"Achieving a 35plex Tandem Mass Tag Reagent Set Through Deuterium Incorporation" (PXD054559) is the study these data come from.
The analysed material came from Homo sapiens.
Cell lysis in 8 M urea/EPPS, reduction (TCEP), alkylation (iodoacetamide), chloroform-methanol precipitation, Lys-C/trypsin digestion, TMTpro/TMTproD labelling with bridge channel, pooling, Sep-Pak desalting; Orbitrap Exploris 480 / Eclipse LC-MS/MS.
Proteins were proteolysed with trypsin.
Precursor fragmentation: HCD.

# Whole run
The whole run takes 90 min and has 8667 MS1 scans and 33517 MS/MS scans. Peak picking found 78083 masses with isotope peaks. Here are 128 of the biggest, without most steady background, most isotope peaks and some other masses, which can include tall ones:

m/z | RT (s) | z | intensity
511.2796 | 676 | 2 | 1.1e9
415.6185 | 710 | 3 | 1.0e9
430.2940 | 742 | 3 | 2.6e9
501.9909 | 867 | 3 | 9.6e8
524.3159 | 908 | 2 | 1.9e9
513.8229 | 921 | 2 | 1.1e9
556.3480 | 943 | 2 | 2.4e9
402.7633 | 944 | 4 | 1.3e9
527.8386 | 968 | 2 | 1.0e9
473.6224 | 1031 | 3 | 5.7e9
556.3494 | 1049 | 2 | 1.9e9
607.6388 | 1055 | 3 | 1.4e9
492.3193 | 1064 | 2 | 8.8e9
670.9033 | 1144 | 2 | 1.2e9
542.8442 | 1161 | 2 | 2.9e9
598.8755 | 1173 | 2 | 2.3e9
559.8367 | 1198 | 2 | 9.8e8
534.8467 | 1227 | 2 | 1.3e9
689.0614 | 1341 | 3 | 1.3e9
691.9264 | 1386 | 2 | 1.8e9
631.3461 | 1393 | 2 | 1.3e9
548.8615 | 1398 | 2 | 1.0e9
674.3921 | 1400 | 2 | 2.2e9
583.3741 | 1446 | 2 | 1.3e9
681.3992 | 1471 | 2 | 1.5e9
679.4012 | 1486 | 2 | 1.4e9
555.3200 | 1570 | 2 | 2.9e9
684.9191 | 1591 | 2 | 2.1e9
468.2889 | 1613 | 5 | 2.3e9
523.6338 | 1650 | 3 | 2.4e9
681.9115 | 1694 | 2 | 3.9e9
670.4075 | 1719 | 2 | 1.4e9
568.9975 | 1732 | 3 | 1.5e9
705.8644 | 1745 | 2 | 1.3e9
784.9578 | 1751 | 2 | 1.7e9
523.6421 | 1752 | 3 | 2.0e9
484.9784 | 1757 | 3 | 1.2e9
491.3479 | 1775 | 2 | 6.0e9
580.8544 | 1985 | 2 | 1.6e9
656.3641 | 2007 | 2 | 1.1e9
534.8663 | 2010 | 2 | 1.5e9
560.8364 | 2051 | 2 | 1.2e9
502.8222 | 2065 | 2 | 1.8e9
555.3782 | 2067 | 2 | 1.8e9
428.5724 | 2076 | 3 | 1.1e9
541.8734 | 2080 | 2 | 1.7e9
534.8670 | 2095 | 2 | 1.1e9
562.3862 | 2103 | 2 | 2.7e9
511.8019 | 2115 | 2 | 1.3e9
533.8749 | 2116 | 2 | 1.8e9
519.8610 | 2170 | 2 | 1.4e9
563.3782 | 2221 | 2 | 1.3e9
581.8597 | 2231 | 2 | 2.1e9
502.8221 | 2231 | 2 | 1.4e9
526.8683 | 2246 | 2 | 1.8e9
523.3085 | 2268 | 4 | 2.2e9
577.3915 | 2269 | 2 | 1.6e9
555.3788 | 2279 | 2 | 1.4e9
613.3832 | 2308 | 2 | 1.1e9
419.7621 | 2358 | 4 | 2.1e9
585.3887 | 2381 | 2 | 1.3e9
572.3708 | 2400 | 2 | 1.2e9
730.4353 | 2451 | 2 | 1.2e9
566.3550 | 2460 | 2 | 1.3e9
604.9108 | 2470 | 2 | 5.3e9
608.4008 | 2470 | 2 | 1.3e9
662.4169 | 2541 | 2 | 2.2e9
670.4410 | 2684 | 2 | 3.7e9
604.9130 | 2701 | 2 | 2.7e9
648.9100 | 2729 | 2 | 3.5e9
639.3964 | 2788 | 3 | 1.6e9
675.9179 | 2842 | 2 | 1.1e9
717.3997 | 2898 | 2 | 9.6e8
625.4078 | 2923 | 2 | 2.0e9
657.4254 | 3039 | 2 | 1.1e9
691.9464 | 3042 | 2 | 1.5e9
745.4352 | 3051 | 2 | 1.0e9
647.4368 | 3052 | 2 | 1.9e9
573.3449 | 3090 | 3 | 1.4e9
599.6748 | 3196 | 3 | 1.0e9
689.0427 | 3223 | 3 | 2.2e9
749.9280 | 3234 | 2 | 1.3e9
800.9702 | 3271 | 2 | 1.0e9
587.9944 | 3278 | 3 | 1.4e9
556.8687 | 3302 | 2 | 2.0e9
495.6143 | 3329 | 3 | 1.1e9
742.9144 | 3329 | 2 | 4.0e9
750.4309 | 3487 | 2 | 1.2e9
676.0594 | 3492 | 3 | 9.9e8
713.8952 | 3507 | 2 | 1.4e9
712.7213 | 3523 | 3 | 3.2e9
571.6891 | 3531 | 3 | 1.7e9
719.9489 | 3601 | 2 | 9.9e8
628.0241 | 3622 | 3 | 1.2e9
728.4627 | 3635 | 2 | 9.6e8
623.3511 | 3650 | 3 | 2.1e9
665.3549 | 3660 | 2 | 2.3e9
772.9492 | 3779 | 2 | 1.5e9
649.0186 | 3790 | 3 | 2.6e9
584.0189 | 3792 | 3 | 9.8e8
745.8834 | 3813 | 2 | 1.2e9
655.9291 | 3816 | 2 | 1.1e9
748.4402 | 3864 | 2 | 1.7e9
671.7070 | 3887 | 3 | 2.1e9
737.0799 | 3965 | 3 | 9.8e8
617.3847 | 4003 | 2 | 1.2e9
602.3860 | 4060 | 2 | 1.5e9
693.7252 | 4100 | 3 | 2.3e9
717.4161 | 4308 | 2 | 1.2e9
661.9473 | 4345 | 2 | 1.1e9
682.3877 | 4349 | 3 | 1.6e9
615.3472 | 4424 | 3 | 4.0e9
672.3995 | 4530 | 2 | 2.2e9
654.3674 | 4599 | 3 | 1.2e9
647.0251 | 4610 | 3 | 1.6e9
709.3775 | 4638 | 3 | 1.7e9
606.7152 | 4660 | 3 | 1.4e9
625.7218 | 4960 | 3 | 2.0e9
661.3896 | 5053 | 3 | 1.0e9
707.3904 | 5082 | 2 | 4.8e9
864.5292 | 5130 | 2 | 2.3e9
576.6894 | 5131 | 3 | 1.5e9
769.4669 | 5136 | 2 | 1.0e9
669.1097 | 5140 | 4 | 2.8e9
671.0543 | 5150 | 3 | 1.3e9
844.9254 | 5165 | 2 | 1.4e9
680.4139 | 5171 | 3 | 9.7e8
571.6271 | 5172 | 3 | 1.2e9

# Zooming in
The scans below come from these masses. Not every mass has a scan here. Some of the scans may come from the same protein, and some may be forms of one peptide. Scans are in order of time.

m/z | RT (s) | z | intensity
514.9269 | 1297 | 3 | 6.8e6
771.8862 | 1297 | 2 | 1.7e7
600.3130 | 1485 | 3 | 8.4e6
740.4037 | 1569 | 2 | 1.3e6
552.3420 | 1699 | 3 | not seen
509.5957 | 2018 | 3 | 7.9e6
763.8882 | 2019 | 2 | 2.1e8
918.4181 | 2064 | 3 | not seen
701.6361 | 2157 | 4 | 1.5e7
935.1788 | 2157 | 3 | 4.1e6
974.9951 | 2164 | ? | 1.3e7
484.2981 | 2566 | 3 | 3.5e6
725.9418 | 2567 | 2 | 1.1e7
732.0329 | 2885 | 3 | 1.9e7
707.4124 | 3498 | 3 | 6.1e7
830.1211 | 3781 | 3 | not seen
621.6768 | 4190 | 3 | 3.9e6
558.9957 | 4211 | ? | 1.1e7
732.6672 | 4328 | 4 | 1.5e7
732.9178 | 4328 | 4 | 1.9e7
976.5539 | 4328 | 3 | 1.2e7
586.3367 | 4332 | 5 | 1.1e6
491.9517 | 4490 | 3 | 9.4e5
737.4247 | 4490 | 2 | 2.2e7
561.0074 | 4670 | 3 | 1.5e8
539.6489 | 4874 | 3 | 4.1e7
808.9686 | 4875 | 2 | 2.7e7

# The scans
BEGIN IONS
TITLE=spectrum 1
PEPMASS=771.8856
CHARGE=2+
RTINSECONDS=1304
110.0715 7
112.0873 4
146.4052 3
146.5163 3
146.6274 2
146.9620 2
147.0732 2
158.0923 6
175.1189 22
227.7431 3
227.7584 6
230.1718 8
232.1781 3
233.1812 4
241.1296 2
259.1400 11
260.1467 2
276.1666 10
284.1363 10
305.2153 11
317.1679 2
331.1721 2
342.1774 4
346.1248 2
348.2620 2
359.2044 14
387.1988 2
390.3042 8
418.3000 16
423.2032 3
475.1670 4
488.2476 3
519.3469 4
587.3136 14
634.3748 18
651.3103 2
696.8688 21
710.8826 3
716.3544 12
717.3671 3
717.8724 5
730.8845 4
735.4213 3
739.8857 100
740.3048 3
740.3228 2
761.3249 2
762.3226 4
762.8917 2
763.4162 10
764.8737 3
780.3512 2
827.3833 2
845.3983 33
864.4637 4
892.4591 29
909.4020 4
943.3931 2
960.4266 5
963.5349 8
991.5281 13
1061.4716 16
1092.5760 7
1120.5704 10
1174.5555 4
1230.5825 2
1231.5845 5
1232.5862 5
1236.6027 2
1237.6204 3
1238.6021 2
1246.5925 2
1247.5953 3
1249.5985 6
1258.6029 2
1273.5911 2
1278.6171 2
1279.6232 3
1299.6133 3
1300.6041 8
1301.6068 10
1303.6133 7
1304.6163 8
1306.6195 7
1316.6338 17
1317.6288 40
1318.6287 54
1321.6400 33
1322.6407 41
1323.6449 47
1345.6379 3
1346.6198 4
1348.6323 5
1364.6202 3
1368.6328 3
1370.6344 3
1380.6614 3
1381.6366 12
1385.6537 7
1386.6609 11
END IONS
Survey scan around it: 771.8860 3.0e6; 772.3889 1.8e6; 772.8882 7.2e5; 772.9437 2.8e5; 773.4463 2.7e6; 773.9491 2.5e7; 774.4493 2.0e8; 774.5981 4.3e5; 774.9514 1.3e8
Proposed peptides:
1) (+304.21)-LTDEEVEM(+15.99)TR (prob. 99%)
Peak labels: immonium R-NH3 = 112.0873 | y1-NH3 = 158.0923 | y1 = 175.1189 | y2-NH3 = 259.1400 | y2 = 276.1666 | cleaved tag = 305.2153 | y3-CH4SO = 359.2044 | a1 = 390.3042 | b1 = 418.3000 | y3 = 423.2032 | y4-CH4SO = 488.2476 | b2 = 519.3469 | y5-CH4SO = 587.3136 | b3 = 634.3748 | y5 = 651.3103 | y6-CH4SO = 716.3544 | a4 = 735.4213 | prec-CH4SO++ = 739.8857 | b4 = 763.4162 | y6 = 780.3512 | y7-CH4SO = 845.3983 | a5 = 864.4637 | b5 = 892.4591 | y7 = 909.4020 | y8-CH4SO = 960.4266 | a6 = 963.5349 | b6 = 991.5281 | y9-CH4SO = 1061.4716 | a7 = 1092.5760 | b7 = 1120.5704 | b8-H2O = 1249.5985

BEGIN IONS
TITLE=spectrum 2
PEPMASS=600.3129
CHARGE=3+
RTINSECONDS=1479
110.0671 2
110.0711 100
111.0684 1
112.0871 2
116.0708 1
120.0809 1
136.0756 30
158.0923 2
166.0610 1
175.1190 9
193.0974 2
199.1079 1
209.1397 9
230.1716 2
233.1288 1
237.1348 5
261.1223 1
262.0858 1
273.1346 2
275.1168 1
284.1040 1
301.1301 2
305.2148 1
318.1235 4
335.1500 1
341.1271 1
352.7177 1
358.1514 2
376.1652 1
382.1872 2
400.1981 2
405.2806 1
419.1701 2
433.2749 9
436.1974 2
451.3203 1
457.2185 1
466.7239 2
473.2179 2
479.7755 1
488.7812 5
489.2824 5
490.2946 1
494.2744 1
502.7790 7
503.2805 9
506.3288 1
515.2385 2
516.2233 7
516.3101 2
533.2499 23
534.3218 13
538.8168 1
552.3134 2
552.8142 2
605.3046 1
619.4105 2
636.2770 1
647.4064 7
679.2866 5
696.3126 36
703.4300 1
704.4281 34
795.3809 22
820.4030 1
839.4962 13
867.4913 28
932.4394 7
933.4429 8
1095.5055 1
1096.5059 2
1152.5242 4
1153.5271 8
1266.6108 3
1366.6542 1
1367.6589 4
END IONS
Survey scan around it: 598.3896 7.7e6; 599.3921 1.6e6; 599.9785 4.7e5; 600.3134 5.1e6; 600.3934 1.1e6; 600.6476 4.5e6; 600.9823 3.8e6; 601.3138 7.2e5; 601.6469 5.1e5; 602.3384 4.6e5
Proposed peptides:
1) (+304.21)-QTLGYHVYPTC(+57.02)R (prob. 99%)
Peak labels: immonium H = 110.0711 | immonium R-NH3 = 112.0871 | immonium Y = 136.0756 | y1-NH3 = 158.0923 | y1 = 175.1190 | internal PT = 199.1079 | internal HV-CO = 209.1397 | internal YP-CO = 233.1288 | internal HV = 237.1348 | internal YP = 261.1223 | internal TC(+57.02) = 262.0858 | internal YH-CO = 273.1346 | internal YH = 301.1301 | cleaved tag = 305.2148 | y2-NH3 = 318.1235 | y2 = 335.1500 | internal GYH = 358.1514 | internal YHV = 400.1981 | a1 = 405.2806 | y3-NH3 = 419.1701 | b1 = 433.2749 | y3 = 436.1974 | internal GYHV = 457.2185 | y7++ = 466.7239 | b6++ = 502.7790 | b6++ M+1 = 503.2805 | a2 = 506.3288 | y4-H2O = 515.2385 | y4-NH3 = 516.2233 | b2-H2O = 516.3101 | y4 = 533.2499 | b2 = 534.3218 | b7++ = 552.3134 | b7++ M+1 = 552.8142 | a3 = 619.4105 | b3 = 647.4064 | y5-NH3 = 679.2866 | y5 = 696.3126 | b4 = 704.4281 | y6 = 795.3809 | a5 = 839.4962 | b5 = 867.4913 | y7 = 932.4394 | y7 M+1 = 933.4429 | y8 = 1095.5055 | y9 = 1152.5242 | y11 = 1366.6542

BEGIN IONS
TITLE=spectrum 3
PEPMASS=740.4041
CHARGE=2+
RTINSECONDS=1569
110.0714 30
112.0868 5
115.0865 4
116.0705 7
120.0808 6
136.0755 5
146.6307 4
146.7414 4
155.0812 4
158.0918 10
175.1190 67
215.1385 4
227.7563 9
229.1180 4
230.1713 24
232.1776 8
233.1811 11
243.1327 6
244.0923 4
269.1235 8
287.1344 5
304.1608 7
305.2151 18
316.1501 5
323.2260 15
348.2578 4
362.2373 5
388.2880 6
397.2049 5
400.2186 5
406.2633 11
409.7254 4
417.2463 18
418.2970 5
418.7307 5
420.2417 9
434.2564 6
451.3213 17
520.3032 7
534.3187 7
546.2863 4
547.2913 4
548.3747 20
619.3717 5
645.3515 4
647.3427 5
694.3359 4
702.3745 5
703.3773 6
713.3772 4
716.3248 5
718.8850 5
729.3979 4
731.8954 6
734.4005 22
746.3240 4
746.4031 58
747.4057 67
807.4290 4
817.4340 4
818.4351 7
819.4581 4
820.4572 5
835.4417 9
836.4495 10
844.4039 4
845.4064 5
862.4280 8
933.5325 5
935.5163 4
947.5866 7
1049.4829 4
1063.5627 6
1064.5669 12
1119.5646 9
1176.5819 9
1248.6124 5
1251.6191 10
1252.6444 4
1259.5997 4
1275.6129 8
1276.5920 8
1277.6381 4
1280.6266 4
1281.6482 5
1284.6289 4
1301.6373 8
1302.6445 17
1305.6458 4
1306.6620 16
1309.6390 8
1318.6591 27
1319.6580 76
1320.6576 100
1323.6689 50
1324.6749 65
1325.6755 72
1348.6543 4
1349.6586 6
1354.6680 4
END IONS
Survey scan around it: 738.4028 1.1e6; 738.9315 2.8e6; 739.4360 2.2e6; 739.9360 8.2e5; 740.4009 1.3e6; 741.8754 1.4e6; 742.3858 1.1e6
Proposed peptides:
1) (+304.21)-GGTVDTVELER (prob. 99%)
Peak labels: immonium R-NH3 = 112.0868 | y1-NH3 = 158.0918 | y1 = 175.1190 | y2-NH3 = 287.1344 | y2 = 304.1608 | cleaved tag = 305.2151 | b1 = 362.2373 | y3-NH3 = 400.2186 | y3 = 417.2463 | b3 = 520.3032 | y4 = 546.2863 | b4 = 619.3717 | y5 = 645.3515 | prec-NH3++ = 731.8954 | b5 = 734.4005 | y6 = 746.4031 | b6-H2O = 817.4340 | b6 = 835.4417 | y7-NH3 = 844.4039 | b8 = 1063.5627

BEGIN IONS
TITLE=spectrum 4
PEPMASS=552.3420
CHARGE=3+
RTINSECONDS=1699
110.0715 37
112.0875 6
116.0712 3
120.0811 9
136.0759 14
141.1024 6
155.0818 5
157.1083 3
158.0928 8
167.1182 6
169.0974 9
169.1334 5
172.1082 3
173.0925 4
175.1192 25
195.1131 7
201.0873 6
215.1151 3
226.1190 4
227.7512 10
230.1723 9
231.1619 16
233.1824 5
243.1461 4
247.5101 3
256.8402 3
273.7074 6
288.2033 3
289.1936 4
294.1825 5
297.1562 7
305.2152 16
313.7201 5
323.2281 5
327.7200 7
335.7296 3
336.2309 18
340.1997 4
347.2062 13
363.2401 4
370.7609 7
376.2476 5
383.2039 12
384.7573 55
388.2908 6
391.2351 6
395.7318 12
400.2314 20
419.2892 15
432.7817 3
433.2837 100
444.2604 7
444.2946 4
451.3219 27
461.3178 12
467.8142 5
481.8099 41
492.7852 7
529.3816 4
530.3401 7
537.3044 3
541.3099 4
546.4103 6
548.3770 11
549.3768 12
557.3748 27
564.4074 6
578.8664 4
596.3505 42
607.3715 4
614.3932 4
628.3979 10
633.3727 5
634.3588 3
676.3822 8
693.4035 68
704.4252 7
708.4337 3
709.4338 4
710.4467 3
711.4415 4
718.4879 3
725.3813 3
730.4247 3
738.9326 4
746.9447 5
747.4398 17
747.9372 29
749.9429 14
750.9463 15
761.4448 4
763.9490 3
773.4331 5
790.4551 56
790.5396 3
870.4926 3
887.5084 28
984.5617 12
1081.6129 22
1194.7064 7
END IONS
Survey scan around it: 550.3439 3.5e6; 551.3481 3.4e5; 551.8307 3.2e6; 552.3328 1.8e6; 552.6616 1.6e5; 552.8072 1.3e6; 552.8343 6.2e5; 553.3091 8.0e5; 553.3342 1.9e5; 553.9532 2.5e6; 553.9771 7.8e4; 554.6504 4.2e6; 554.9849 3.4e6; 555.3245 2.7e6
Proposed peptides:
1) (+304.21)-RIPPPPPPVPAGR (prob. 99%)
Peak labels: immonium R-NH3 = 112.0875 | internal PA-CO = 141.1024 | y1-H2O = 157.1083 | y1-NH3 = 158.0928 | internal PP-CO = 167.1182 | internal PA = 169.0974 | y1 = 175.1192 | internal PP = 195.1131 | y2-NH3 = 215.1151 | internal PAG = 226.1190 | b1++ = 231.1619 | internal PPV = 294.1825 | cleaved tag = 305.2152 | b3-NH3++ = 327.7200 | b3++ = 336.2309 | y7++ = 347.2062 | b4-NH3++ = 376.2476 | y4-NH3 = 383.2039 | b4++ = 384.7573 | internal PPPV = 391.2351 | y8++ = 395.7318 | y4 = 400.2314 | b5++ = 433.2837 | y9++ = 444.2604 | b1 = 461.3178 | b6++ = 481.8099 | y10++ = 492.7852 | b7++ = 530.3401 | y11++ = 541.3099 | a2 = 546.4103 | b2-NH3 = 557.3748 | b8++ = 578.8664 | y6 = 596.3505 | b9++ = 628.3979 | y7-NH3 = 676.3822 | y7 = 693.4035 | y8-NH3 = 773.4331 | y8 = 790.4551 | y9-NH3 = 870.4926 | y9 = 887.5084 | y10 = 984.5617 | y11 = 1081.6129 | y12 = 1194.7064

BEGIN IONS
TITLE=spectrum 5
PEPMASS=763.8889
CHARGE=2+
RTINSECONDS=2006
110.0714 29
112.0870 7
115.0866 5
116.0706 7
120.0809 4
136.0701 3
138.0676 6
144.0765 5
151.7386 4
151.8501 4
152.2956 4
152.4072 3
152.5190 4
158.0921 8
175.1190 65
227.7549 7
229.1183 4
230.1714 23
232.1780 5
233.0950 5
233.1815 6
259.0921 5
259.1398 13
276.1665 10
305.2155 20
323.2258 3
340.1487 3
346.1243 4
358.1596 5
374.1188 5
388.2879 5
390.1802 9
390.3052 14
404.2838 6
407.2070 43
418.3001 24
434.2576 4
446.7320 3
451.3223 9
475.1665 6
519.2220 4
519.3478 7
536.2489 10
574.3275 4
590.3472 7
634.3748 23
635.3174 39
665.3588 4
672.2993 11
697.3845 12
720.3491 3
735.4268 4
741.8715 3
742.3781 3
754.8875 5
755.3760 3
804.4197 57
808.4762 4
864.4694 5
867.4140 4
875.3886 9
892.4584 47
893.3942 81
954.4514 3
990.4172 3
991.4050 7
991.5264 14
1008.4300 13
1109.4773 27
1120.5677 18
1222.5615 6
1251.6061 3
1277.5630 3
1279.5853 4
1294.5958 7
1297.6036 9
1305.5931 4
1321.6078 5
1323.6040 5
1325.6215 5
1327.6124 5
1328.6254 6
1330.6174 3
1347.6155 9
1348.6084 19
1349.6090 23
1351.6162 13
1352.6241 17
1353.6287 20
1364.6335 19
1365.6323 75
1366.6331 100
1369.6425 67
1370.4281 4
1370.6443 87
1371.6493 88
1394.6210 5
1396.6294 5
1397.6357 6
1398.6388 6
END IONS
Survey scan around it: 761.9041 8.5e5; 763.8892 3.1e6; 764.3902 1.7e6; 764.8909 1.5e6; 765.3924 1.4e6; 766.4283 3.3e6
Compared with scan 1, the neutral mass is about 15.99 Da lighter. The peaks in common include that scan's b1, b2, b3, b5, b6, b7, y1 and y2. Shifted by that mass: that scan's y3 to 407.2070, y5 to 635.3174.
Proposed peptides:
1) (+304.21)-LTDEEVEMTR (prob. 99%)
Peak labels: immonium R-NH3 = 112.0870 | y1-NH3 = 158.0921 | y1 = 175.1190 | y2-NH3 = 259.1398 | y2 = 276.1665 | cleaved tag = 305.2155 | internal EEV-H2O = 340.1487 | internal TDE = 346.1243 | internal EEV = 358.1596 | internal DEE = 374.1188 | y3-NH3 = 390.1802 | a1 = 390.3052 | y3 = 407.2070 | b1 = 418.3001 | internal TDEE = 475.1665 | y4-NH3 = 519.2220 | b2 = 519.3478 | y4 = 536.2489 | b3 = 634.3748 | y5 = 635.3174 | prec-H2O++ = 754.8875 | prec-NH3++ = 755.3760 | y7-H2O = 875.3886 | b5 = 892.4584 | y8-H2O = 990.4172 | y8-NH3 = 991.4050 | b6 = 991.5264 | y8 = 1008.4300 | y9 = 1109.4773 | b7 = 1120.5677 | b8 = 1251.6061

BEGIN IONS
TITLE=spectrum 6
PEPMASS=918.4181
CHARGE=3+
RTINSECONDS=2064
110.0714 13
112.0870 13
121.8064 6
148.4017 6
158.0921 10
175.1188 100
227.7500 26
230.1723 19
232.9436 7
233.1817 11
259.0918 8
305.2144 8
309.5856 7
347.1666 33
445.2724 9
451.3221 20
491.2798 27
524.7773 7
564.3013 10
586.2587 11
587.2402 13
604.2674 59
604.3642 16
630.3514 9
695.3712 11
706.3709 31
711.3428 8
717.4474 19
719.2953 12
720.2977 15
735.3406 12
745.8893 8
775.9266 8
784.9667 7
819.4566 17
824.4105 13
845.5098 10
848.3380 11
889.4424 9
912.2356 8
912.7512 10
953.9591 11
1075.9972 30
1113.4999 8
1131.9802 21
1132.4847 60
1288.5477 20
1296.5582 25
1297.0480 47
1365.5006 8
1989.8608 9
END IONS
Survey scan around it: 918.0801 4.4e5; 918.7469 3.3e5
Proposed peptides:
1) (+304.21)-ADLLQREEEEEEEEDQEGDR picked at isotope +1 (prob. 98%)
Peak labels: immonium R-NH3 = 112.0870 | y1-NH3 = 158.0921 | y1 = 175.1188 | cleaved tag = 305.2144 | y3 = 347.1666 | b2 = 491.2798 | y5-H2O = 586.2587 | y5-NH3 = 587.2402 | y5 = 604.2674 | b3 = 604.3642 | b8++ = 630.3514 | b4 = 717.4474 | y6 = 719.2953 | y6 M+1 = 720.2977 | b5 = 845.5098 | y7 = 848.3380

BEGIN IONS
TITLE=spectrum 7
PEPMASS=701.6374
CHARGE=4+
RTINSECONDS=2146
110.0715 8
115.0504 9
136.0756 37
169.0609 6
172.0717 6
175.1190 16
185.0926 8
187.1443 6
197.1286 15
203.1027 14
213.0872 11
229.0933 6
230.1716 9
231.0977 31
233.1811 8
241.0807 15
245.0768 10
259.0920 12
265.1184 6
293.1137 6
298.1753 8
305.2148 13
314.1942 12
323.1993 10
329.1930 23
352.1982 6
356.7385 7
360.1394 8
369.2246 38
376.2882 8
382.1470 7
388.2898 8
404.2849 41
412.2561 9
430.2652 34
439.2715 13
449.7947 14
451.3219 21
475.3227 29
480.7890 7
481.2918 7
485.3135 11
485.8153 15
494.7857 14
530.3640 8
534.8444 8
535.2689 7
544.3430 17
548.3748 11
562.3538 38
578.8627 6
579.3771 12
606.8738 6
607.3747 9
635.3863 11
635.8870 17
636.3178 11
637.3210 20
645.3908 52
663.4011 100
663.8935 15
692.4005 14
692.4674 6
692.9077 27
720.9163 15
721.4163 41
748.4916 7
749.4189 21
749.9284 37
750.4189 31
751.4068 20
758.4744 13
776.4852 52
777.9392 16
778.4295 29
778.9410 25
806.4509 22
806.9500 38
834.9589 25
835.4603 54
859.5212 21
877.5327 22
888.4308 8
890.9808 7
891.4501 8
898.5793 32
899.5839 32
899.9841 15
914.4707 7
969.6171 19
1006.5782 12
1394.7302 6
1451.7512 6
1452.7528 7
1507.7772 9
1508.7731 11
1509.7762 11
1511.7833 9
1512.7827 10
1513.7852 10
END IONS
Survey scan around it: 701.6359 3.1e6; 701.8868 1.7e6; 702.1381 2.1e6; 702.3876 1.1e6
Proposed peptides:
1) (+304.21)-VASTLTEEGGGGGGGGGSVAPK(+304.21)PPR (prob. 99%)
Peak labels: internal GG = 115.0504 | internal GGG = 172.0717 | y1 = 175.1190 | internal TE-CO = 203.1027 | internal TE-H2O = 213.0872 | internal GGGG = 229.0933 | internal TE = 231.0977 | internal EE-H2O = 241.0807 | internal EE = 259.0920 | cleaved tag = 305.2148 | y3-NH3 = 352.1982 | internal TEE = 360.1394 | y3 = 369.2246 | a1 = 376.2882 | b1 = 404.2849 | y5++ = 449.7947 | b2 = 475.3227 | y6++ = 485.3135 | internal PK(+304.21) = 530.3640 | y7++ = 534.8444 | b3-H2O = 544.3430 | b3 = 562.3538 | y9++ = 606.8738 | y9++ M+1 = 607.3747 | y10++ = 635.3863 | y10++ M+1 = 635.8870 | b4-H2O = 645.3908 | b4 = 663.4011 | y11++ = 663.8935 | y12++ = 692.4005 | y13++ = 720.9163 | a5 = 748.4916 | b5-H2O = 758.4744 | b5 = 776.4852 | y15++ = 777.9392 | y16++ = 806.4509 | y16++ M+1 = 806.9500 | y17++ = 834.9589 | b6-H2O = 859.5212 | b6 = 877.5327 | y5 = 898.5793 | y5 M+1 = 899.5839 | y6 = 969.6171 | b7 = 1006.5782

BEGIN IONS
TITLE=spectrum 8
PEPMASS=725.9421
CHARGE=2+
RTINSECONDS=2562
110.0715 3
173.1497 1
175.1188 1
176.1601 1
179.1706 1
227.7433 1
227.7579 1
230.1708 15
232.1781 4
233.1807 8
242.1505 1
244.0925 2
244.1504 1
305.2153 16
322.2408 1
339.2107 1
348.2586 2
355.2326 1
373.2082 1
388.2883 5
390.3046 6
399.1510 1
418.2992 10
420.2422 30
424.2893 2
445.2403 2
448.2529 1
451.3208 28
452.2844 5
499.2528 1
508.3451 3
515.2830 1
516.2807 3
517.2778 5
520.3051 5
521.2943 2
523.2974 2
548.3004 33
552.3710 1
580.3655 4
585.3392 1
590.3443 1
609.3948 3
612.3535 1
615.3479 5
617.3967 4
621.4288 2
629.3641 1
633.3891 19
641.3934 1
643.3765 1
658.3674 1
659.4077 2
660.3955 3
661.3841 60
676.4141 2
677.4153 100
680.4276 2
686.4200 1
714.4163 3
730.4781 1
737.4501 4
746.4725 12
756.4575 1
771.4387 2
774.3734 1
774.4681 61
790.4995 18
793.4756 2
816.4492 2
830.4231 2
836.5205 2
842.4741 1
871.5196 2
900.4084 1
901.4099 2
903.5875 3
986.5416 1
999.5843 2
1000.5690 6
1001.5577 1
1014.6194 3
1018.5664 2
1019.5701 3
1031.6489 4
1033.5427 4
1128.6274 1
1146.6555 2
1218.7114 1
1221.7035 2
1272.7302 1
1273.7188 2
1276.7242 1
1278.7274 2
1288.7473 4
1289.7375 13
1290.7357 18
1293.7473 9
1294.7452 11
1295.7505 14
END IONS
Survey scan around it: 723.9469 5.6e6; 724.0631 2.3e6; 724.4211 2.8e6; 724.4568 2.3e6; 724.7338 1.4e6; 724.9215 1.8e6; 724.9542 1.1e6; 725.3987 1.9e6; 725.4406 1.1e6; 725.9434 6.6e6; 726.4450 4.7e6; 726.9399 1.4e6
Proposed peptides:
1) (+304.21)-DQLLPEK(+304.21) (prob. 99%)
Peak labels: internal QL = 242.1505 | cleaved tag = 305.2153 | internal QLL = 355.2326 | b1 = 420.2422 | y1 = 451.3208 | internal QLLP = 452.2844 | a2 = 520.3051 | b2 = 548.3004 | y2 = 580.3655 | a3 = 633.3891 | b3-H2O = 643.3765 | y3-H2O = 659.4077 | y3-NH3 = 660.3955 | b3 = 661.3841 | y3 = 677.4153 | a4 = 746.4725 | b4-H2O = 756.4575 | b4 = 774.4681 | y4 = 790.4995 | b5 = 871.5196 | y5 = 903.5875 | b6 = 1000.5690 | y6-NH3 = 1014.6194 | y6 = 1031.6489

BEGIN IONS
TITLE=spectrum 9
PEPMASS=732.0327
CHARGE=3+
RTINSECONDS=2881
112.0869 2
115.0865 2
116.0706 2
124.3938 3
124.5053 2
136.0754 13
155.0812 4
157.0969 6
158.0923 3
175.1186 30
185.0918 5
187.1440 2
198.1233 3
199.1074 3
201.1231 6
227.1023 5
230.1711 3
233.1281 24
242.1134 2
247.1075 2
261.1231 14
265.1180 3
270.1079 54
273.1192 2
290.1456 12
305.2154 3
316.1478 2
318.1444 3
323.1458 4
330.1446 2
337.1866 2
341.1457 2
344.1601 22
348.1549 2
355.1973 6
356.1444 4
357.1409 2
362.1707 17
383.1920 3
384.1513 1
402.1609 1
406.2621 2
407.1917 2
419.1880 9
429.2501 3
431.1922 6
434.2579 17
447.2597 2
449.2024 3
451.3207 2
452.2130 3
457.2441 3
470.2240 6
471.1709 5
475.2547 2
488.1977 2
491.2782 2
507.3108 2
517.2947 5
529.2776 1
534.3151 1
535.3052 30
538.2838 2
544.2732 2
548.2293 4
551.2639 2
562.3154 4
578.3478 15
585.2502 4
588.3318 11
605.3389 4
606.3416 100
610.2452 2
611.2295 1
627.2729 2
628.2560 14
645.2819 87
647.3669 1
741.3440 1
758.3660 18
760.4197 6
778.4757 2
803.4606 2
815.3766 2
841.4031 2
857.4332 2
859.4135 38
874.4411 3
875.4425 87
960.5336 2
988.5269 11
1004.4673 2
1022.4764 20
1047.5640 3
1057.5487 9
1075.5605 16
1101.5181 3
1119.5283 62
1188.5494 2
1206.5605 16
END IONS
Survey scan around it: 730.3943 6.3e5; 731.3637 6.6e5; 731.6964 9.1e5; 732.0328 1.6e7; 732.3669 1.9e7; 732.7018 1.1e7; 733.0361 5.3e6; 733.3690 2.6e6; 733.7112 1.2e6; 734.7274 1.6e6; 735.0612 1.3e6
Proposed peptides:
1) (+304.21)-ETAPGDISPYTIPEEDR (prob. 99%)
Peak labels: immonium R-NH3 = 112.0869 | immonium Y = 136.0754 | internal PG = 155.0812 | internal SP-CO = 157.0969 | y1-NH3 = 158.0923 | y1 = 175.1186 | internal SP = 185.0918 | internal PE-CO = 199.1074 | internal IS = 201.1231 | internal PE = 227.1023 | internal PY-CO = 233.1281 | internal YT-H2O = 247.1075 | internal PY = 261.1231 | internal YT = 265.1180 | internal PGD = 270.1079 | y2-NH3 = 273.1192 | y2 = 290.1456 | cleaved tag = 305.2154 | internal DIS = 316.1478 | y5++ = 323.1458 | internal SPY-H2O = 330.1446 | internal APGD = 341.1457 | internal PYT-H2O = 344.1601 | internal SPY = 348.1549 | internal PEE = 356.1444 | internal PYT = 362.1707 | internal PGDI = 383.1920 | y3-NH3 = 402.1609 | a1 = 406.2621 | y3 = 419.1880 | b1 = 434.2579 | internal SPYT = 449.2024 | internal PGDIS = 470.2240 | internal PEED = 471.1709 | internal PYTI = 475.2547 | a2 = 507.3108 | b2-H2O = 517.2947 | b2 = 535.3052 | y4 = 548.2293 | y9-H2O++ = 551.2639 | a3 = 578.3478 | b3-H2O = 588.3318 | b3 = 606.3416 | y5-H2O = 627.2729 | y5-NH3 = 628.2560 | y5 = 645.2819 | y6-NH3 = 741.3440 | y6 = 758.3660 | b5 = 760.4197 | y7-H2O = 841.4031 | b6-H2O = 857.4332 | y7 = 859.4135 | b6 = 875.4425 | a7 = 960.5336 | b7 = 988.5269 | y8-H2O = 1004.4673 | y8 = 1022.4764 | a8 = 1047.5640 | b8-H2O = 1057.5487 | b8 = 1075.5605 | y9-H2O = 1101.5181 | y9 = 1119.5283 | y10-H2O = 1188.5494 | y10 = 1206.5605

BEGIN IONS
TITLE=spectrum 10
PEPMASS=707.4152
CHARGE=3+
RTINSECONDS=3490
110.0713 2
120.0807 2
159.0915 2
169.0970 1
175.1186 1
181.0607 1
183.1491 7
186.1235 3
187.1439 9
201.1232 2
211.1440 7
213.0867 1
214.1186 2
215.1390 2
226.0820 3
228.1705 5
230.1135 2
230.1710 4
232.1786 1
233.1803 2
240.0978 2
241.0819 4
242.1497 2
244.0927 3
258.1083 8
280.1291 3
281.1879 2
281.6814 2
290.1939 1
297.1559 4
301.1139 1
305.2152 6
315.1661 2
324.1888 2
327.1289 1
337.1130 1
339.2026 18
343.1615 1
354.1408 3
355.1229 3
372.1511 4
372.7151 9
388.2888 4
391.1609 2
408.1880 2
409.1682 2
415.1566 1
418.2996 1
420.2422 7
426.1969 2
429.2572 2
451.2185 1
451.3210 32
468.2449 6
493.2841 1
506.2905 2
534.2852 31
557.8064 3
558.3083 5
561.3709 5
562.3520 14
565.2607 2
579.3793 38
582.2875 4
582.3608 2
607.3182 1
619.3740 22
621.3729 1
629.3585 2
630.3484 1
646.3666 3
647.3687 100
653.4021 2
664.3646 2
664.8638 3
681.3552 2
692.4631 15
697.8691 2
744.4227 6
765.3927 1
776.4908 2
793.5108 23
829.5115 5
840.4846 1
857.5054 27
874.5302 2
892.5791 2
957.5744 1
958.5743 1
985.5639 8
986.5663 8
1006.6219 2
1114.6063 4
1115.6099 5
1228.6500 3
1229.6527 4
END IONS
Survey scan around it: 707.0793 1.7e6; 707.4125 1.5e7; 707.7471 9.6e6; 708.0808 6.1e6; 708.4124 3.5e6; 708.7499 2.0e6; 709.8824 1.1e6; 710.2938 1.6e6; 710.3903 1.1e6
Proposed peptides:
1) (+304.21)-DNLPLQENVTIQK(+304.21) (prob. 99%)
Peak labels: internal LP-CO = 183.1491 | internal NV-CO = 186.1235 | internal TI-CO = 187.1439 | internal VT = 201.1232 | internal LP = 211.1440 | internal NV = 214.1186 | internal TI = 215.1390 | internal EN-H2O = 226.0820 | internal QE-CO = 230.1135 | internal QE-H2O = 240.0978 | internal LQ = 242.1497 | internal EN = 244.0927 | internal QE = 258.1083 | y2-NH3++ = 281.6814 | y2++ = 290.1939 | internal NVT-H2O = 297.1559 | cleaved tag = 305.2152 | internal NVT = 315.1661 | internal PLQ = 339.2026 | internal ENV = 343.1615 | internal QEN-H2O = 354.1408 | internal QEN = 372.1511 | b1 = 420.2422 | y1 = 451.3210 | internal PLQE = 468.2449 | a2 = 506.2905 | b2 = 534.2852 | y2-H2O = 561.3709 | y2-NH3 = 562.3520 | y2 = 579.3793 | internal PLQEN = 582.2875 | a3 = 619.3740 | b3-H2O = 629.3585 | b3-NH3 = 630.3484 | b3 = 647.3687 | internal PLQENV = 681.3552 | y3 = 692.4631 | b4 = 744.4227 | y4-NH3 = 776.4908 | y4 = 793.5108 | a5 = 829.5115 | b5-NH3 = 840.4846 | b5 = 857.5054 | y5 = 892.5791 | a6 = 957.5744 | a6 M+1 = 958.5743 | b6 = 985.5639 | b6 M+1 = 986.5663 | y6 = 1006.6219 | b7 = 1114.6063 | b7 M+1 = 1115.6099 | b8 = 1228.6500 | b8 M+1 = 1229.6527

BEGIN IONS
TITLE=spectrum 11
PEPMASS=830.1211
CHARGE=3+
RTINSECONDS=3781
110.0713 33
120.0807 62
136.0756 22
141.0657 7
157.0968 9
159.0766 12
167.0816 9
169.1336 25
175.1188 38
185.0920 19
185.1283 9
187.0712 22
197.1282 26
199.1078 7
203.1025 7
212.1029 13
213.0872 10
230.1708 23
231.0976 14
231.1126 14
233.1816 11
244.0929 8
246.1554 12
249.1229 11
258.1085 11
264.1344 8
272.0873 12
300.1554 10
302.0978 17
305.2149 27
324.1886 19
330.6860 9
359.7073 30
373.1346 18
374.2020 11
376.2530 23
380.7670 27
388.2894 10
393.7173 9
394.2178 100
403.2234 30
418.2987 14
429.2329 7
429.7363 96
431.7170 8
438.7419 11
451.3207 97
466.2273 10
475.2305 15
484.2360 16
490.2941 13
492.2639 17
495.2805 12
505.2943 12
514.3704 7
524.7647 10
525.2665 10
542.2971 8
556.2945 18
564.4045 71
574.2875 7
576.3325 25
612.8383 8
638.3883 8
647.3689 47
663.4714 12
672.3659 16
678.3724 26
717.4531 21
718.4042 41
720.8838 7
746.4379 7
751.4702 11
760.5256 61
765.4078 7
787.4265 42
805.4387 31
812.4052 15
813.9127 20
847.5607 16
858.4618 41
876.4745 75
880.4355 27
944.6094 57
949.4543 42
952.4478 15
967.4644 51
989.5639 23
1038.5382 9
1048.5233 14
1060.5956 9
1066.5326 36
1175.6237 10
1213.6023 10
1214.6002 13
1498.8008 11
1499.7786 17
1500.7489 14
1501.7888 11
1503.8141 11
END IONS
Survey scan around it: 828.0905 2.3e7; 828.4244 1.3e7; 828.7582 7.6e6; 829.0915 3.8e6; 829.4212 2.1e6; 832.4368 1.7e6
Proposed peptides:
1) (+304.21)-ANSTSDSVFTETPSPVLK(+304.21) (prob. 99%)
Peak labels: immonium F = 120.0807 | cleaved tag = 305.2149 | b1 = 376.2530 | y4++ = 380.7670 | y1 = 451.3207 | b2 = 490.2941 | y2 = 564.4045 | y3 = 663.4714 | b4 = 678.3724 | y4 = 760.5256 | b5 = 765.4078 | y5 = 847.5607 | b6 = 880.4355 | y6 = 944.6094 | b7-H2O = 949.4543 | b7 = 967.4644 | a8 = 1038.5382 | b8-H2O = 1048.5233 | b8 = 1066.5326 | b9 = 1213.6023 | b9 M+1 = 1214.6002

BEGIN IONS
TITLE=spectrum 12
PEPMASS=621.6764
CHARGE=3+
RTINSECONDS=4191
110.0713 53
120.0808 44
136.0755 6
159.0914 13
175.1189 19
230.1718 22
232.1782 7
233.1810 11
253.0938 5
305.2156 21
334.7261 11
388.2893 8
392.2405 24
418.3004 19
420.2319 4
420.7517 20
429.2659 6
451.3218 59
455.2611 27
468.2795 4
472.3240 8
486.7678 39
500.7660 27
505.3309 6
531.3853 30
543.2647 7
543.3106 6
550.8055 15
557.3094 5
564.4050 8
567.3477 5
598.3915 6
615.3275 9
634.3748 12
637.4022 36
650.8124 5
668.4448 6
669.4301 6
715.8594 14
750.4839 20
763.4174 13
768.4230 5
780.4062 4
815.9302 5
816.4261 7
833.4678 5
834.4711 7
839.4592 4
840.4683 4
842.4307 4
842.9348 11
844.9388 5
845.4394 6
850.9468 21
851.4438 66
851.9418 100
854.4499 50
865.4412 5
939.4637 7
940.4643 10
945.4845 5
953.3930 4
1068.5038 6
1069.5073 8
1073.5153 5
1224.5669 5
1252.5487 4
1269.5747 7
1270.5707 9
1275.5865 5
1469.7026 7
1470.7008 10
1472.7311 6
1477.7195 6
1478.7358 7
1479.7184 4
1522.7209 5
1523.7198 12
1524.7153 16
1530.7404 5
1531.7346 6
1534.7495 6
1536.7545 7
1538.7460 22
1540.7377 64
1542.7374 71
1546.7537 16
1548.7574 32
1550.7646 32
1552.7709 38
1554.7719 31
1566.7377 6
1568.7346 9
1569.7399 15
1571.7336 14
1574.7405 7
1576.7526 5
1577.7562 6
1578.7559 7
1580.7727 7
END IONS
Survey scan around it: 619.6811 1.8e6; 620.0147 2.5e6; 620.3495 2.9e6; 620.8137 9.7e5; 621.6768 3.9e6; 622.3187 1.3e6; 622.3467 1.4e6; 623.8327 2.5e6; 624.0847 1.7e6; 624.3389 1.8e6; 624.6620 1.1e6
Proposed peptides:
1) (+304.21)-SLEEAQEWLK(+304.21) plus a sodium ion in place of a proton (+21.982 Da), site not determined (prob. 40%)
Peak labels: immonium W = 159.0914 | cleaved tag = 305.2156 | y1 = 451.3218 | b2 = 505.3309 | y6++ = 550.8055 | y2 = 564.4050 | y7++ = 615.3275 | b3 = 634.3748 | y3 = 750.4839 | b4 = 763.4174 | b6-NH3 = 945.4845

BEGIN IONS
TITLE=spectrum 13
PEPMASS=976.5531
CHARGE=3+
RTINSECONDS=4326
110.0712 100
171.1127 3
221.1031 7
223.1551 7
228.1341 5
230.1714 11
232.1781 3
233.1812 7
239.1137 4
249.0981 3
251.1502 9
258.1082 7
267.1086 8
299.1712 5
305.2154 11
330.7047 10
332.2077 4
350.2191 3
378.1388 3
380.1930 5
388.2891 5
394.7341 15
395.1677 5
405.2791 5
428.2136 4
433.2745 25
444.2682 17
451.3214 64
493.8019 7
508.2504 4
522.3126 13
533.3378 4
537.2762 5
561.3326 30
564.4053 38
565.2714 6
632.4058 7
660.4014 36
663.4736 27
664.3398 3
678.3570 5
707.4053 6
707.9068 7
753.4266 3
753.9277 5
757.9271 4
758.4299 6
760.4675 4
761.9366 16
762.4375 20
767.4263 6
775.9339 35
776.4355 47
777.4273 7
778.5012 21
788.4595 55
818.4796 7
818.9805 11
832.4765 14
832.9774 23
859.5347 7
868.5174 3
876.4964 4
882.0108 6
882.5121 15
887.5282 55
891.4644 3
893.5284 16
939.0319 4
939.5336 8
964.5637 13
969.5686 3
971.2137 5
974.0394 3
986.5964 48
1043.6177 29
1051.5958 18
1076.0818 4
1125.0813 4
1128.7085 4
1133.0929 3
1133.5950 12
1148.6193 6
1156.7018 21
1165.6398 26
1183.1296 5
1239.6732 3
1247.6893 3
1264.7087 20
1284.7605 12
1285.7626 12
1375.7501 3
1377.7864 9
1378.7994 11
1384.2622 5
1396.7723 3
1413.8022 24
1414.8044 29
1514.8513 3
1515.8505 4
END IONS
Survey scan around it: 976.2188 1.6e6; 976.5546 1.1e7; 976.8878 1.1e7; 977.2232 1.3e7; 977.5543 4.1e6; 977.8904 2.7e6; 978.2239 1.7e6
Proposed peptides:
1) (+304.21)-QQVQVVGLQEHLVNSADDVIK(+304.21) (prob. 99%)
Peak labels: immonium H = 110.0712 | internal GL = 171.1127 | internal HL-CO = 223.1551 | internal QV = 228.1341 | internal EH-CO = 239.1137 | internal EH-H2O = 249.0981 | internal HL = 251.1502 | internal QE = 258.1082 | internal EH = 267.1086 | internal GLQ = 299.1712 | cleaved tag = 305.2154 | internal HLV = 350.2191 | internal EHL = 380.1930 | internal QEH = 395.1677 | a1 = 405.2791 | internal GLQE = 428.2136 | b1 = 433.2745 | y1 = 451.3214 | internal LQEH = 508.2504 | a2 = 533.3378 | b2 = 561.3326 | y2 = 564.4053 | a3 = 632.4058 | b3 = 660.4014 | y3 = 663.4736 | y11++ = 757.9271 | y11++ M+1 = 758.4299 | a4 = 760.4675 | b11-NH3++ = 767.4263 | b11++ = 775.9339 | b11++ M+1 = 776.4355 | y4 = 778.5012 | b4 = 788.4595 | b12++ = 832.4765 | b12++ M+1 = 832.9774 | a5 = 859.5347 | y5-NH3 = 876.4964 | b13++ = 882.0108 | b5 = 887.5282 | y5 = 893.5284 | b14++ = 939.0319 | b14++ M+1 = 939.5336 | y6 = 964.5637 | b6-NH3 = 969.5686 | b15-NH3++ = 974.0394 | b6 = 986.5964 | b7 = 1043.6177 | y7 = 1051.5958 | a8 = 1128.7085 | b18++ = 1133.0929 | y8-NH3 = 1148.6193 | b8 = 1156.7018 | y8 = 1165.6398 | y20-NH3++ = 1239.6732 | y9-NH3 = 1247.6893 | y9 = 1264.7087 | b9 = 1284.7605 | b9 M+1 = 1285.7626 | y10 = 1377.7864 | y10 M+1 = 1378.7994 | b10-NH3 = 1396.7723 | b10 = 1413.8022 | b10 M+1 = 1414.8044 | y11 = 1514.8513 | y11 M+1 = 1515.8505

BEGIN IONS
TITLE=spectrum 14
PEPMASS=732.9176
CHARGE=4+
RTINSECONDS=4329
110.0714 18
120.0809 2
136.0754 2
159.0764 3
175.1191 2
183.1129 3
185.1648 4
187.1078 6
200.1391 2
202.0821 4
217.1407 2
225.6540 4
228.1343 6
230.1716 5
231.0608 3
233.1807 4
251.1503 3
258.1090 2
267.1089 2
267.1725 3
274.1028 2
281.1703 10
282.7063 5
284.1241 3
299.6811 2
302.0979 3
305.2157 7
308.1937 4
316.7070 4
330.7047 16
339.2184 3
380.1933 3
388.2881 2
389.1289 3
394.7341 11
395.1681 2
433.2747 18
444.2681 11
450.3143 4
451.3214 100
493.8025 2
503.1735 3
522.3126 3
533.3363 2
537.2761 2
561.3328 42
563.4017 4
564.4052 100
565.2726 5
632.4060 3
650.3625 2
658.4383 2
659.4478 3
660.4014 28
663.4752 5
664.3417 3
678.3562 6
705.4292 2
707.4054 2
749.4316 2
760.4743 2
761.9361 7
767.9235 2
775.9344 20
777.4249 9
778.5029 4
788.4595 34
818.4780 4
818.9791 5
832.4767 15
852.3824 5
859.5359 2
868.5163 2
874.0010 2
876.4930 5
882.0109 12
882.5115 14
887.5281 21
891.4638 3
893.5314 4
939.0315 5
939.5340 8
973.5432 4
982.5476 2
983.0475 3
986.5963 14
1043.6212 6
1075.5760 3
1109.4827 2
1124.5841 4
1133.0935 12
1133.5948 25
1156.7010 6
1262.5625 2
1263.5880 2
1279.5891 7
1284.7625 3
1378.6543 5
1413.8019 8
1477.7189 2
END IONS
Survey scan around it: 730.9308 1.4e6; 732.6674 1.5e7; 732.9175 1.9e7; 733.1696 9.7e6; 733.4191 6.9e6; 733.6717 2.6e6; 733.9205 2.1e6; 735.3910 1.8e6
Proposed peptides:
1) (+304.21)-QQVQVVGLQEHLVNSADDVIK(+304.21) picked at isotope +1 (prob. 99%)
Peak labels: immonium H = 110.0714 | internal SA = 159.0764 | internal QV-CO = 200.1391 | internal NS = 202.0821 | internal QV = 228.1343 | internal DD = 231.0608 | internal HL = 251.1503 | internal QE = 258.1090 | internal EH = 267.1089 | internal SAD = 274.1028 | y2++ = 282.7063 | internal ADD = 302.0979 | cleaved tag = 305.2157 | internal EHL = 380.1933 | internal SADD = 389.1289 | internal QEH = 395.1681 | b1 = 433.2747 | y1 = 451.3214 | a2 = 533.3363 | b2 = 561.3328 | y2 = 564.4052 | a3 = 632.4060 | b3 = 660.4014 | y3 = 663.4752 | b11++ = 775.9344 | y4 = 778.5029 | b4 = 788.4595 | b12++ = 832.4767 | a5 = 859.5359 | y5-NH3 = 876.4930 | b13++ = 882.0109 | b13++ M+1 = 882.5115 | b5 = 887.5281 | y5 = 893.5314 | b14++ = 939.0315 | b14++ M+1 = 939.5340 | b15-H2O++ = 973.5432 | b15++ = 982.5476 | b15++ M+1 = 983.0475 | b6 = 986.5963 | b7 = 1043.6212 | b17++ = 1075.5760 | b18-NH3++ = 1124.5841 | b18++ = 1133.0935 | b18++ M+1 = 1133.5948 | b8 = 1156.7010 | b9 = 1284.7625 | b10 = 1413.8019

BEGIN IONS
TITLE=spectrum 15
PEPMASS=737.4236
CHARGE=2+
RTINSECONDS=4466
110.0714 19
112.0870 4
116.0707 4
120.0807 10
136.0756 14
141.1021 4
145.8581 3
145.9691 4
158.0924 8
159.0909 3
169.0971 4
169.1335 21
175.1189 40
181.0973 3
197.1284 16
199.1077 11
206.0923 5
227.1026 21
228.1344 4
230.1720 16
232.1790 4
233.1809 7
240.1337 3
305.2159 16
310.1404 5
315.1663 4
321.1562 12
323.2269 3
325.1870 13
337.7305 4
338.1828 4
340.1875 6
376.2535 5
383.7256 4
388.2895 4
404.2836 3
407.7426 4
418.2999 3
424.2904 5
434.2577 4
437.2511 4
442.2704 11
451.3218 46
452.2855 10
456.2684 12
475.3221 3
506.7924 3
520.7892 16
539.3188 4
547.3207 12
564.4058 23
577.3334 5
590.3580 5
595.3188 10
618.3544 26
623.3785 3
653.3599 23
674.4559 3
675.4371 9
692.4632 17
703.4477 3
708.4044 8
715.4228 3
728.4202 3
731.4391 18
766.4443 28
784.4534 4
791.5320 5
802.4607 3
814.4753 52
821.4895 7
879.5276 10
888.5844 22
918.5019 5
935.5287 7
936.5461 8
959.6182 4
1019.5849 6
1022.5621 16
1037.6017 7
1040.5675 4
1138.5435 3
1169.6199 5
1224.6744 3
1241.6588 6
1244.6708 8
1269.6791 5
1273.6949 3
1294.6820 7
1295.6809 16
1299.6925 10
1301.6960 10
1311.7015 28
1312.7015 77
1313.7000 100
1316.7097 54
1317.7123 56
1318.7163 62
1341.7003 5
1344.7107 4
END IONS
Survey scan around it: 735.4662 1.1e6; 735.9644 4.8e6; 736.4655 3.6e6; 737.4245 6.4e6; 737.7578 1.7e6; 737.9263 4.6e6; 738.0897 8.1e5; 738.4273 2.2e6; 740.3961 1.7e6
Proposed peptides:
1) (+304.21)-FSNLLGTVYR (prob. 99%)
Peak labels: immonium R-NH3 = 112.0870 | immonium F = 120.0807 | immonium Y = 136.0756 | y1-NH3 = 158.0924 | y1 = 175.1189 | cleaved tag = 305.2159 | y2-NH3 = 321.1562 | y2 = 338.1828 | a1 = 424.2904 | y3 = 437.2511 | b1 = 452.2855 | b2 = 539.3188 | y5 = 595.3188 | b3 = 653.3599 | y6 = 708.4044 | prec-H2O++ = 728.4202 | b4 = 766.4443 | y7 = 821.4895 | b5 = 879.5276 | y8-NH3 = 918.5019 | y8 = 935.5287 | b6 = 936.5461 | b7-H2O = 1019.5849 | y9 = 1022.5621 | b7 = 1037.6017

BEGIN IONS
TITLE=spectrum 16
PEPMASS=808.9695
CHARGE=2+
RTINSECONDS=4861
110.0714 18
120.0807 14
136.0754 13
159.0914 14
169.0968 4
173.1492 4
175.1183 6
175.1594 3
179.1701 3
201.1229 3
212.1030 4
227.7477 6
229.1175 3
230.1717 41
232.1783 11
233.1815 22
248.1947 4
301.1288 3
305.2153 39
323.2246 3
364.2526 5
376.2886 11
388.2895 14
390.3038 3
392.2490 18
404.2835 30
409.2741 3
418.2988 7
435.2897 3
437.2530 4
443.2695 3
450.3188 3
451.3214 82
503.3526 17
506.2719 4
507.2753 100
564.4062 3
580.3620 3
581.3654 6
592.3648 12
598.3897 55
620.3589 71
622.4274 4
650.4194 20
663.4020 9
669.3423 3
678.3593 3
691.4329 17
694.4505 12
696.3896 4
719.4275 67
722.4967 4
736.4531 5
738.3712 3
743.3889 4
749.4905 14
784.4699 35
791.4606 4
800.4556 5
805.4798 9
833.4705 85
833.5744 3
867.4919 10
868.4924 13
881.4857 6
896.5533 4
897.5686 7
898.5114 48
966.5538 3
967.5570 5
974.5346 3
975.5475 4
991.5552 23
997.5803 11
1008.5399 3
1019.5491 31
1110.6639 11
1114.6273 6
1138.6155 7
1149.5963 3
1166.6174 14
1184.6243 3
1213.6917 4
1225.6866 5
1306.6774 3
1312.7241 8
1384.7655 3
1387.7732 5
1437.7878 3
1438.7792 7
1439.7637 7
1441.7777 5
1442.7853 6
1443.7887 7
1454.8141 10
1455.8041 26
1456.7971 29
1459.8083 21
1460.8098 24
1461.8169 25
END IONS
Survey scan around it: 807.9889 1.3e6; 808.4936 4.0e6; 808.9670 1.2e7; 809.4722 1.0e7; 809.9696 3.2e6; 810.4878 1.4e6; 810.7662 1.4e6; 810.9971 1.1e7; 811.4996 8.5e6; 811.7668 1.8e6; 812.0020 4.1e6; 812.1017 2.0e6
Proposed peptides:
1) (+304.21)-SDLVNWFK(+304.21) (prob. 99%)
Peak labels: immonium F = 120.0807 | immonium W = 159.0914 | internal DL-CO = 201.1229 | internal DL = 229.1175 | internal NW = 301.1288 | cleaved tag = 305.2153 | a1 = 364.2526 | b1 = 392.2490 | y1 = 451.3214 | b2 = 507.2753 | y2-NH3 = 581.3654 | a3 = 592.3648 | y2 = 598.3897 | b3 = 620.3589 | a4 = 691.4329 | b4 = 719.4275 | y3 = 784.4699 | prec-NH3++ = 800.4556 | a5 = 805.4798 | b5 = 833.4705 | y4-NH3 = 881.4857 | y4 = 898.5114 | a6 = 991.5552 | y5 = 997.5803 | b6 = 1019.5491 | y6 = 1110.6639 | b7-NH3 = 1149.5963 | b7 = 1166.6174 | y7 = 1225.6866

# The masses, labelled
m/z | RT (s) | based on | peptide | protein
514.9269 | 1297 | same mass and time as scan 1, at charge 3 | (+304.21)-LTDEEVEM(+15.99)TR | PMPCA
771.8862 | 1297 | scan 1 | (+304.21)-LTDEEVEM(+15.99)TR | PMPCA
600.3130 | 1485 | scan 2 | (+304.21)-QTLGYHVYPTC(+57.02)R | NRDC
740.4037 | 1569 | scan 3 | (+304.21)-GGTVDTVELER | PMPCA
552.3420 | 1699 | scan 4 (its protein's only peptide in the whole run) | (+304.21)-RIPPPPPPVPAGR | VPS37B (rests on one peptide)
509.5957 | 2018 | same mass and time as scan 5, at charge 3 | (+304.21)-LTDEEVEMTR | PMPCA
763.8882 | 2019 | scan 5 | (+304.21)-LTDEEVEMTR | PMPCA
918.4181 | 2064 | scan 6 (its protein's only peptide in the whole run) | (+304.21)-ADLLQREEEEEEEEDQEGDR picked at isotope +1 | PWP2 (rests on one peptide)
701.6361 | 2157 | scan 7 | (+304.21)-VASTLTEEGGGGGGGGGSVAPK(+304.21)PPR | ZNF384
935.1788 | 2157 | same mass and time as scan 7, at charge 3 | (+304.21)-VASTLTEEGGGGGGGGGSVAPK(+304.21)PPR | ZNF384
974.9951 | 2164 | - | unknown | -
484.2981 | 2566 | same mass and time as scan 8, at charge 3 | (+304.21)-DQLLPEK(+304.21) | ZNF384
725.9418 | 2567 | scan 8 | (+304.21)-DQLLPEK(+304.21) | ZNF384
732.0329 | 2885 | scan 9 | (+304.21)-ETAPGDISPYTIPEEDR | IPO7
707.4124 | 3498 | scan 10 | (+304.21)-DNLPLQENVTIQK(+304.21) | KIF2C
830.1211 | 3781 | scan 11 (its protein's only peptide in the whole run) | (+304.21)-ANSTSDSVFTETPSPVLK(+304.21) | CDC42EP3 (rests on one peptide)
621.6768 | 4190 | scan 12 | (+304.21)-SLEEAQEWLK(+304.21) + a sodium ion in place of a proton (+21.982 Da) (site open) (only a guess) | ECHDC1, if the peptide is right
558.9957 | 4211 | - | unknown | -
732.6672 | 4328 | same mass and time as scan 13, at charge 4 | (+304.21)-QQVQVVGLQEHLVNSADDVIK(+304.21) | KIF2C
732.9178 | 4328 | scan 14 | (+304.21)-QQVQVVGLQEHLVNSADDVIK(+304.21) picked at isotope +1 | KIF2C
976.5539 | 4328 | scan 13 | (+304.21)-QQVQVVGLQEHLVNSADDVIK(+304.21) | KIF2C
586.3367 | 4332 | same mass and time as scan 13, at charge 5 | (+304.21)-QQVQVVGLQEHLVNSADDVIK(+304.21) | KIF2C
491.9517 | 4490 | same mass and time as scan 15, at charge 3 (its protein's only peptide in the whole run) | (+304.21)-FSNLLGTVYR | PWP2 (rests on one peptide)
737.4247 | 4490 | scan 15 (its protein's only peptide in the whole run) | (+304.21)-FSNLLGTVYR | PWP2 (rests on one peptide)
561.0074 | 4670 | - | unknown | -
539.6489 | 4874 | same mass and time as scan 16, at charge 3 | (+304.21)-SDLVNWFK(+304.21) | NRDC
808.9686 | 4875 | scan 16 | (+304.21)-SDLVNWFK(+304.21) | NRDC

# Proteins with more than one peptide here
- Scans 1, 3 and 5: 2 peptides of Mitochondrial-processing peptidase subunit alpha (PMPCA, Q10713). These scans cover residues 176-185 and 416-426 of its 525 residues.
- Scans 2 and 16: 2 peptides of Nardilysin (NRDC, O43847). These scans cover residues 956-967 and 1066-1073 of its 1151 residues.
- Scans 6 and 15: 2 peptides of Periodic tryptophan protein 2 homolog (PWP2, Q15269). These scans cover residues 7-16 and 234-253 of its 919 residues.
- Scans 7 and 8: 2 peptides of Zinc finger protein 384 (ZNF384, Q8TF68). These scans cover residues 34-40 and 168-192 of its 577 residues.
- Scans 10, 13 and 14: 2 peptides of Kinesin-like protein KIF2C (KIF2C, Q99661). These scans cover residues 78-90 and 427-447 of its 725 residues.